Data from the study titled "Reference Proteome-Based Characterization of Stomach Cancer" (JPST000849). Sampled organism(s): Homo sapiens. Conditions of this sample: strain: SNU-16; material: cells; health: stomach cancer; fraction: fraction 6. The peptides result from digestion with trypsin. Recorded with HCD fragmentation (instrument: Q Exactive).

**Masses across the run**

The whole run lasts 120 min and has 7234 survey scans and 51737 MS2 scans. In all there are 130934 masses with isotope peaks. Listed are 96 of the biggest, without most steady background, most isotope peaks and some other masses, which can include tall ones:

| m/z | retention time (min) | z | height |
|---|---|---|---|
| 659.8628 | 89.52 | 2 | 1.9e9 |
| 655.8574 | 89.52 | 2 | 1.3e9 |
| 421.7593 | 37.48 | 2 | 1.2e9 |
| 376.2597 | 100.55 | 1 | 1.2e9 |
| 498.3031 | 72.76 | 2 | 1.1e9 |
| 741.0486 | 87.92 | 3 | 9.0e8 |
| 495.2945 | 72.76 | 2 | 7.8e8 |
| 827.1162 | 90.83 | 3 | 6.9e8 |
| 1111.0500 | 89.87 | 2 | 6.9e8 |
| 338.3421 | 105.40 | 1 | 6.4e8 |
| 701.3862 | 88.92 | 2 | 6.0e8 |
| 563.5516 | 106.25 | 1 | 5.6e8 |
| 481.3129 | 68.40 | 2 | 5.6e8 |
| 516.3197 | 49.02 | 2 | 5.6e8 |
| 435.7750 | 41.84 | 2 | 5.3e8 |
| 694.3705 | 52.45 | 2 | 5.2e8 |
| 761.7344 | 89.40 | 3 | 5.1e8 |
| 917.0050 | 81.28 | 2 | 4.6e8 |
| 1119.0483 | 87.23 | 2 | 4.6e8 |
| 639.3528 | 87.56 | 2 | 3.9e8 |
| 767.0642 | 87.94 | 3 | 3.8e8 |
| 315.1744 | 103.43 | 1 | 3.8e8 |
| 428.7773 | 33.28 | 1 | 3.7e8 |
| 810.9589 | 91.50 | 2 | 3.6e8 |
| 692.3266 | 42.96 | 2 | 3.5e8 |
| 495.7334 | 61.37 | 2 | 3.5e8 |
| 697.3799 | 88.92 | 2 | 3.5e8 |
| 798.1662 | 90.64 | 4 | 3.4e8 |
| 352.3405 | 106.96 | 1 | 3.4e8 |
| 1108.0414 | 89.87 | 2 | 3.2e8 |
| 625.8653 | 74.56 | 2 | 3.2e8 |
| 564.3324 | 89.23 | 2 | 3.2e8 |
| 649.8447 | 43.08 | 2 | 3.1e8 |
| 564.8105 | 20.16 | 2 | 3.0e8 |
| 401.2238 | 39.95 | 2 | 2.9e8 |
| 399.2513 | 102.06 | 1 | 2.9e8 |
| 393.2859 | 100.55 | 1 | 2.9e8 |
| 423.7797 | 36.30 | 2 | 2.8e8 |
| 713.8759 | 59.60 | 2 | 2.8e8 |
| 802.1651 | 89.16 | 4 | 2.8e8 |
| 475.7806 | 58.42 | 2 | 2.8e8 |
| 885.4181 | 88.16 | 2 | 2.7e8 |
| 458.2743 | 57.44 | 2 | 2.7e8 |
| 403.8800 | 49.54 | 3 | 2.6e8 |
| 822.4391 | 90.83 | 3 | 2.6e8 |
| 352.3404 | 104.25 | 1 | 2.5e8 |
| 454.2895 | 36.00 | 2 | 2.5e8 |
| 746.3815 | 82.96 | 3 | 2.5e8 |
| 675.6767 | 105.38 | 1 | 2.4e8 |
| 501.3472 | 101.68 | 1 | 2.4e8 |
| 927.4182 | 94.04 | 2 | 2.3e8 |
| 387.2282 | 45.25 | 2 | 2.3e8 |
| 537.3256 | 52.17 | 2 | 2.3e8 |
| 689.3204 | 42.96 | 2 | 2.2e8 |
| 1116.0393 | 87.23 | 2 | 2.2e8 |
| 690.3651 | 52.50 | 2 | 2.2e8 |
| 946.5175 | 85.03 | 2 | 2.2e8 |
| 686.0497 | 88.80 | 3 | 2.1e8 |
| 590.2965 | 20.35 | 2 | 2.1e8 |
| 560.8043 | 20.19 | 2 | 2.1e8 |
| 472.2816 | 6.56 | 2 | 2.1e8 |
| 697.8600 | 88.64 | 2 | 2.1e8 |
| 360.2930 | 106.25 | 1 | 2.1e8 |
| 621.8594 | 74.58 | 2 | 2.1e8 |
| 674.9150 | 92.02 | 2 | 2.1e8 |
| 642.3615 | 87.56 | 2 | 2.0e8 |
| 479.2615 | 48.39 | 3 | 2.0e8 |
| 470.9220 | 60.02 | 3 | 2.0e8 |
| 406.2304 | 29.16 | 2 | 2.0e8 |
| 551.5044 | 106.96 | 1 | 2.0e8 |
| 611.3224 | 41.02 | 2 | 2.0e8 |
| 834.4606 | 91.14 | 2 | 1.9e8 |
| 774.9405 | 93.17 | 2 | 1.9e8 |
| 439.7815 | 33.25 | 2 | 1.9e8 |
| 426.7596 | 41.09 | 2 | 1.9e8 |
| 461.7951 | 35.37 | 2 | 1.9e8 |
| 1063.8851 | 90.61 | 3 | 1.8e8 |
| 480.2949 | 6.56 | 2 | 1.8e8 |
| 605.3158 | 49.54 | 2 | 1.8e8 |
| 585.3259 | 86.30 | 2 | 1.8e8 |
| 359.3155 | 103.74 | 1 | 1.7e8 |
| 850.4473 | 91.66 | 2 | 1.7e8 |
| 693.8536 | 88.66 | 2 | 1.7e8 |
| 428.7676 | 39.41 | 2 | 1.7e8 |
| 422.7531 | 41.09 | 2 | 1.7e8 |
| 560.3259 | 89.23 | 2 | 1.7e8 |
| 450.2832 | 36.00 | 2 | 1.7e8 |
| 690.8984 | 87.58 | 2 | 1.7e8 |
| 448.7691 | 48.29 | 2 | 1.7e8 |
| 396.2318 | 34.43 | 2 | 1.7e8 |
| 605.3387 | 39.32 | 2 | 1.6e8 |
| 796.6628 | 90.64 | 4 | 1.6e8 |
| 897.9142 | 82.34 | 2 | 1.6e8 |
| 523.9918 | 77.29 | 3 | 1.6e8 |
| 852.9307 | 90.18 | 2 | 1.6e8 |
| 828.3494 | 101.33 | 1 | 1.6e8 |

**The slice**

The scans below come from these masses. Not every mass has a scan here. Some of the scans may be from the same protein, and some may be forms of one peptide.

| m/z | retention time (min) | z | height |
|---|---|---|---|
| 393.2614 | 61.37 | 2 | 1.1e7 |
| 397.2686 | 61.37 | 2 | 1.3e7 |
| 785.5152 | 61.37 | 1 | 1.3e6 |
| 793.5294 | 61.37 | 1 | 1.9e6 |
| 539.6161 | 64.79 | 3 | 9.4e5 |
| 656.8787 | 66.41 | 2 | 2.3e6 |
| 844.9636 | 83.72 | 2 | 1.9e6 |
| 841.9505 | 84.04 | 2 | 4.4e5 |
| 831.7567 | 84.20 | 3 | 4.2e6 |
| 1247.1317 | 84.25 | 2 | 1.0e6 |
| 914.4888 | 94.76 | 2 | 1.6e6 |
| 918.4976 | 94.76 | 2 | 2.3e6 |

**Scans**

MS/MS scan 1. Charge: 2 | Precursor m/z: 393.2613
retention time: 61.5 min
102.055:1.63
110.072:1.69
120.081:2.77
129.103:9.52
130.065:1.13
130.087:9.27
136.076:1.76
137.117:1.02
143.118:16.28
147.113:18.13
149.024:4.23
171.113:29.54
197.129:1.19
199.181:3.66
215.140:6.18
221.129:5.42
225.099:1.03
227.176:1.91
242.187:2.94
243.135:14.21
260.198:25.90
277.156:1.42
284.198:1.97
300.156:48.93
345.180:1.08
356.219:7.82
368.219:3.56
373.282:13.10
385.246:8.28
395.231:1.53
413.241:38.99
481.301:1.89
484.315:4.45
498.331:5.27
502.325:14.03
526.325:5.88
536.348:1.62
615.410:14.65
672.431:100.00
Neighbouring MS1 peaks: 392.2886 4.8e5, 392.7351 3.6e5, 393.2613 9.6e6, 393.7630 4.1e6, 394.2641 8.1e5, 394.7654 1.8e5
Fragment ions:
  147.11 y1 +K
  260.20 y2 +I
  373.28 y3 +I
  502.33 y4 +E
  615.41 y5 +I
  672.43 y6 +G
  171.11 b2 +IG
  284.20 b3 +I
  413.24 b4 +E
  526.33 b5 +I
  129.10 y1-H2O
  130.09 y1-NH3
  242.19 y2-H2O
  484.32 y4-H2O
  395.23 b4-H2O
  143.12 a2
  385.25 a4
  498.33 a5
  199.18 II-CO internal
  215.14 IE-CO internal
  227.18 II internal
  243.14 IE internal
  300.16 GIE internal
  356.22 IEI internal
  102.06 imm(E)
Peptide call: IGIEIIK [0.99]
Protein: 60 kDa heat shock protein, mitochondrial (HSPD1, P10809)

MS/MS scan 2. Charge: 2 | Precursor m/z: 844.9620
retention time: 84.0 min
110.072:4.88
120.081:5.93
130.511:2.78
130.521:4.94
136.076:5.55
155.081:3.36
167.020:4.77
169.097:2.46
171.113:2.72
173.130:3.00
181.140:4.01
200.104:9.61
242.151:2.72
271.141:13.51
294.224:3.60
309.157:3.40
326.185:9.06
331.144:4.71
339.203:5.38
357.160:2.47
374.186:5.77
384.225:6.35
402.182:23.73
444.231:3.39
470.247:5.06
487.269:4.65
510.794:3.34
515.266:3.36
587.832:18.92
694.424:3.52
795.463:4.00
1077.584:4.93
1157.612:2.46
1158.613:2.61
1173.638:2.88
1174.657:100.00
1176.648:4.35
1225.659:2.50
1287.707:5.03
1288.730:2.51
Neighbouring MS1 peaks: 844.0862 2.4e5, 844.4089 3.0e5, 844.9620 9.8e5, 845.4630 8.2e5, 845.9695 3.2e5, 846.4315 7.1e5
Fragment ions:
  181.14 y1 +R(+6.02)
  294.22 y2 +I
  694.42 y6
  795.46 y7 +T
  510.79 y9++ +PQ
  1174.66 y11 +PG
  587.83 y11++
  200.10 b3 +GAA
  271.14 b4 +A
  402.18 b5 +M
  515.27 b6 +I
  374.19 a5
  487.27 a6
  155.08 PG internal
  171.11 VA internal
Peptide call: GAAAMIPGPQTVATEIR(+6.02) [0.99]
Protein: Band 4.1-like protein 1 (EPB41L1, Q9H4G0)

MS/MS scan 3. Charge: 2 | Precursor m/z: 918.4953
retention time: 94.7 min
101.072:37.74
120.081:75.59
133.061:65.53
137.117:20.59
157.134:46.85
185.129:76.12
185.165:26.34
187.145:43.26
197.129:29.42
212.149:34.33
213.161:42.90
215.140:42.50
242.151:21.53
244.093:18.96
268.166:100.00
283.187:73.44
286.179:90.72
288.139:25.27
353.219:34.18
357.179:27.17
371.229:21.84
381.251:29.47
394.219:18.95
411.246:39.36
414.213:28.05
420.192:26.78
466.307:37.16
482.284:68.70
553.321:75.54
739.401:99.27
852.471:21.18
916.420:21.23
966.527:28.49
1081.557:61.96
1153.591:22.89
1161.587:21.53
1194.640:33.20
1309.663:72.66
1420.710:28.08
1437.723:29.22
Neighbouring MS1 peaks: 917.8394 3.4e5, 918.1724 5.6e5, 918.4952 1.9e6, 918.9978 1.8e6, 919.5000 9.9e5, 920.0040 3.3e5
Fragment ions:
  212.15 y2 +GK(+8.01)
  283.19 y3 +A
  411.25 y4 +Q
  482.28 y5 +A
  553.32 y6 +A
  739.40 y7 +W
  966.53 y9 +NI
  1081.56 y10 +D
  1194.64 y11 +L
  1309.66 y12 +D
  1437.72 y13 +Q
  185.13 b2 +AL
  286.18 b3 +T
  137.12 y1-H2O
  394.22 y4-NH3
  1420.71 y13-NH3
  268.17 b3-H2O
  381.25 b4-H2O
  157.13 a2
  187.15 LT-CO internal
  197.13 LT-H2O internal
  215.14 LT internal
  242.15 LQ internal
  244.09 QD internal
  357.18 LQD internal
  414.21 NIW internal
  101.07 imm(Q)
Peptide call: ALTLQDLDNIWAAQAGK(+8.01) [0.99]
Protein: Ubiquitin carboxyl-terminal hydrolase 9X (USP9X, Q93008) (or a close relative)

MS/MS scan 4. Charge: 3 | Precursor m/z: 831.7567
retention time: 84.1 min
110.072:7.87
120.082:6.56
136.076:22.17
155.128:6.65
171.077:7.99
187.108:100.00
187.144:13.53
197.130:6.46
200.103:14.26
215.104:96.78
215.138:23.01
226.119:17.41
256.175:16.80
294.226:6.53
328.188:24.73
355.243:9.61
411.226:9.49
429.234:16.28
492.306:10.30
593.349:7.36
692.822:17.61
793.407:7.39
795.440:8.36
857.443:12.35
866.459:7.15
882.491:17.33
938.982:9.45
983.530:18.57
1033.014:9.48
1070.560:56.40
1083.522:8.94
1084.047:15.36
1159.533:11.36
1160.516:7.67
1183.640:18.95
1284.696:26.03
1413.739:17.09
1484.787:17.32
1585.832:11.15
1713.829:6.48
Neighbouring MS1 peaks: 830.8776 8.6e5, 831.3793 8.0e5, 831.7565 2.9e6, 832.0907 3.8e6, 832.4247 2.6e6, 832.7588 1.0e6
Fragment ions:
  155.13 y1 +K(+8.01)
  256.18 y2 +T
  355.24 y3 +V
  492.31 y4 +H
  593.35 y5 +T
  795.44 y7 +TT
  882.49 y8 +S
  983.53 y9 +T
  1070.56 y10 +S
  1183.64 y11 +L
  1284.70 y12 +T
  1413.74 y13 +E
  1484.79 y14 +A
  1585.83 y15 +T
  793.41 y15++
  857.44 y17++ +GA
  938.98 y18++ +Y
  1033.01 y20++ +ST
  1083.52 y21++ +T
  215.10 b2 +DV
  328.19 b3 +L
  429.23 b4 +T
  411.23 b4-H2O
  187.11 a2
  187.14 LT-CO internal
  197.13 LT-H2O internal
  215.14 LT internal
  110.07 imm(H)
  136.08 imm(Y)
Peptide call: DVLTSTYGATAETLSTSTTTHVTK(+8.01) [0.99]
Protein: Band 4.1-like protein 1 (EPB41L1, Q9H4G0)

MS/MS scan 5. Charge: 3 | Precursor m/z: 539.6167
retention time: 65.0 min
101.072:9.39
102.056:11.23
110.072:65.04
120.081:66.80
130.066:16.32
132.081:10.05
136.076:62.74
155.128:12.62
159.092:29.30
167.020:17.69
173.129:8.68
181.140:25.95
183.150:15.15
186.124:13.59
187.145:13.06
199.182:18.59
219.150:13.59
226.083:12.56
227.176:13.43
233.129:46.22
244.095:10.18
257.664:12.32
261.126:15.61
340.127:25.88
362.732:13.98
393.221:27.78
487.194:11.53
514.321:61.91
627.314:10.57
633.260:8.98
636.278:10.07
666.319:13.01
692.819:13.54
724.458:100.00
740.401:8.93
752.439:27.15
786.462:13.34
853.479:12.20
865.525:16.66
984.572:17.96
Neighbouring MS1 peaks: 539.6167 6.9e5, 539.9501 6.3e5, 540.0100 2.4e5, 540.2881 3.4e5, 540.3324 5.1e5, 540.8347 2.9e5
Fragment ions:
  181.14 y1 +R(+6.02)
  514.32 y4 +PHV
  257.66 y4++
  724.46 y6 +PL
  362.73 y6++
  984.57 y8 +PY
  244.10 b2 +EN
  633.26 b5 +NFQ
  226.08 b2-H2O
  340.13 b3-H2O
  487.19 b4-H2O
  102.06 a1
  233.13 PY-CO internal
  261.13 PY internal
  101.07 imm(Q)
  110.07 imm(H)
  120.08 imm(F)
  136.08 imm(Y)
Peptide call: ENNFQPYPLPHVR(+6.02) [0.80]
Protein: Dual specificity protein kinase CLK3 (CLK3, P49761), if the peptide is right

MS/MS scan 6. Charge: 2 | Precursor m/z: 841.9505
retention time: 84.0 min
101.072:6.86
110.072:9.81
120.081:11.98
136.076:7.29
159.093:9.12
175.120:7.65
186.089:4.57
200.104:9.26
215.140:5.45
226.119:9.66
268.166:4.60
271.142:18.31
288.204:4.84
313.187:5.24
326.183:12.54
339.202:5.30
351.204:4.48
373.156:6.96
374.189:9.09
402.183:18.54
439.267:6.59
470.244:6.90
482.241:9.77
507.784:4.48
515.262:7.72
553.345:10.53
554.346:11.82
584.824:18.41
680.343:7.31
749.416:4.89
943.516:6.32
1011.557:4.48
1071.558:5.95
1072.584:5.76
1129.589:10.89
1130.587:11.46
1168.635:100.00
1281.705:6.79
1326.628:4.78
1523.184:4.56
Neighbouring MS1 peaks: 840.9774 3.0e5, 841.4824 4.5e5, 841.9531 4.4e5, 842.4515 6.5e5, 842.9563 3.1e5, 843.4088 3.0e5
Against scan 2, this peptide measures about 6.02 Da lighter. Recurring here: that scan's b3, b4, b5 and b6. Shifted by that mass, divided by the ion's charge: that scan's y1 to 175.12, y2 to 288.20, y9++ to 507.78, y11 to 1168.64, y11++ to 584.82.
Fragment ions:
  175.12 y1 +R
  288.20 y2 +I
  507.78 y9++
  1168.64 y11 +PG
  584.82 y11++
  200.10 b3 +GAA
  271.14 b4 +A
  402.18 b5 +M
  515.26 b6 +I
  101.07 a2
  374.19 a5
  226.12 PQ internal
  268.17 IPG internal
Peptide call: GAAAMIPGPQTVATEIR [0.90]
Protein: Band 4.1-like protein 1 (EPB41L1, Q9H4G0)

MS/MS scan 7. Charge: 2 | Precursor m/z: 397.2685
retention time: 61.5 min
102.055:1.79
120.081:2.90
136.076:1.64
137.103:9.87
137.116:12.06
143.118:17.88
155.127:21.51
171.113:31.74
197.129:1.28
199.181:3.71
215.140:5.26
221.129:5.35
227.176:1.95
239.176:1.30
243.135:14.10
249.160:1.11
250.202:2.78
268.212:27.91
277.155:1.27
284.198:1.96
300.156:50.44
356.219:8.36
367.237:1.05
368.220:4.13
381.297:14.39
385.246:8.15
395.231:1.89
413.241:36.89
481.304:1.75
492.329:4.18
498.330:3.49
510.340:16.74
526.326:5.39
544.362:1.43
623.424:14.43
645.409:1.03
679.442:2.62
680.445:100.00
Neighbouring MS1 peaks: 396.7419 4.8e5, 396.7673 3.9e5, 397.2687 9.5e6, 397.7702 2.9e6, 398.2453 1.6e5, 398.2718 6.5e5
Relative to scan 1, this peptide measures about 8.01 Da heavier. Shared peaks include that scan's b2, b3, b4 and b5. Moved by the same mass: that scan's y1 to 155.13, y2 to 268.21, y3 to 381.30, y4 to 510.34, y5 to 623.42.
Fragment ions:
  155.13 y1 +K(+8.01)
  268.21 y2 +I
  381.30 y3 +I
  510.34 y4 +E
  623.42 y5 +I
  680.45 y6 +G
  171.11 b2 +IG
  284.20 b3 +I
  413.24 b4 +E
  526.33 b5 +I
  137.12 y1-H2O
  250.20 y2-H2O
  492.33 y4-H2O
  395.23 b4-H2O
  143.12 a2
  385.25 a4
  498.33 a5
  199.18 II-CO internal
  215.14 IE-CO internal
  227.18 II internal
  243.14 IE internal
  300.16 GIE internal
  356.22 IEI internal
  102.06 imm(E)
Peptide call: IGIEIIK(+8.01) [0.99]
Protein: 60 kDa heat shock protein, mitochondrial (HSPD1, P10809)

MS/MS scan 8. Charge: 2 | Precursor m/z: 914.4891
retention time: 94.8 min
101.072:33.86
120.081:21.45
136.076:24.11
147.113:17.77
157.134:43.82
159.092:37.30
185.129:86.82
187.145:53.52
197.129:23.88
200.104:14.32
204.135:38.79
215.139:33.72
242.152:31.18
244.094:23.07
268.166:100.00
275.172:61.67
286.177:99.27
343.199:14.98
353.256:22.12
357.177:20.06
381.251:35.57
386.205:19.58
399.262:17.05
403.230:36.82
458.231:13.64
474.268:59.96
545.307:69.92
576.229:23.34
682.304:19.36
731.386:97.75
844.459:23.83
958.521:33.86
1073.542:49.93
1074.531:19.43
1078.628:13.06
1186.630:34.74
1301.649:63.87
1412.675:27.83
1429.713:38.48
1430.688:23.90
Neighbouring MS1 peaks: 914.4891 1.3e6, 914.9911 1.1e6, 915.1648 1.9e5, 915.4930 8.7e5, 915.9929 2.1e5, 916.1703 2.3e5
Compared with scan 3, the neutral mass is about 8.01 Da lighter. Shared peaks include that scan's b2 and b3. Moved by the same mass: that scan's y2 to 204.14, y3 to 275.17, y4 to 403.23, y5 to 474.27, y6 to 545.31.
Fragment ions:
  147.11 y1 +K
  204.14 y2 +G
  275.17 y3 +A
  403.23 y4 +Q
  474.27 y5 +A
  545.31 y6 +A
  731.39 y7 +W
  958.52 y9 +NI
  1073.54 y10 +D
  1186.63 y11 +L
  1301.65 y12 +D
  1429.71 y13 +Q
  185.13 b2 +AL
  286.18 b3 +T
  399.26 b4 +L
  386.21 y4-NH3
  1412.68 y13-NH3
  268.17 b3-H2O
  381.25 b4-H2O
  157.13 a2
  187.15 LT-CO internal
  197.13 LT-H2O internal
  200.10 AQ internal
  215.14 LT internal
  242.15 LQ internal
  244.09 QD internal
  343.20 TLQ internal
  357.18 LQD internal
  101.07 imm(Q)
  159.09 imm(W)
Peptide call: ALTLQDLDNIWAAQAGK [0.99]
Protein: Ubiquitin carboxyl-terminal hydrolase 9X (USP9X, Q93008) (or a close relative)

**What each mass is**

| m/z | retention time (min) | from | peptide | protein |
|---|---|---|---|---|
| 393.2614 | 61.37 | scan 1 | IGIEIIK | HSPD1 |
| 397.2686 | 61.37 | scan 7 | IGIEIIK(+8.01) | HSPD1 |
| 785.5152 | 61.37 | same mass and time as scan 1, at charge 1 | IGIEIIK | HSPD1 |
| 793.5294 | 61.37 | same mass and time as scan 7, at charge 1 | IGIEIIK(+8.01) | HSPD1 |
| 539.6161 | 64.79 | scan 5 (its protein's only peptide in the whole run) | ENNFQPYPLPHVR(+6.02) (uncertain) | CLK3, if the peptide is right (rests on one peptide) |
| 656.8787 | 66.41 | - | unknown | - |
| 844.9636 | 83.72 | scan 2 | GAAAMIPGPQTVATEIR(+6.02) | EPB41L1 |
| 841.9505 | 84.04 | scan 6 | GAAAMIPGPQTVATEIR | EPB41L1 |
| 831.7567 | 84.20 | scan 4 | DVLTSTYGATAETLSTSTTTHVTK(+8.01) | EPB41L1 |
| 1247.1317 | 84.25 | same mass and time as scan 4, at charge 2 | DVLTSTYGATAETLSTSTTTHVTK(+8.01) | EPB41L1 |
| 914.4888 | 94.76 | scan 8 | ALTLQDLDNIWAAQAGK | USP9X (or a close relative) |
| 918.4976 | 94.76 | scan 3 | ALTLQDLDNIWAAQAGK(+8.01) | USP9X (or a close relative) |

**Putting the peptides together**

- Scans 2, 4 and 6: 2 peptides of Band 4.1-like protein 1 (EPB41L1, Q9H4G0). These scans cover residues 765-781 and 790-813 of its 881 residues.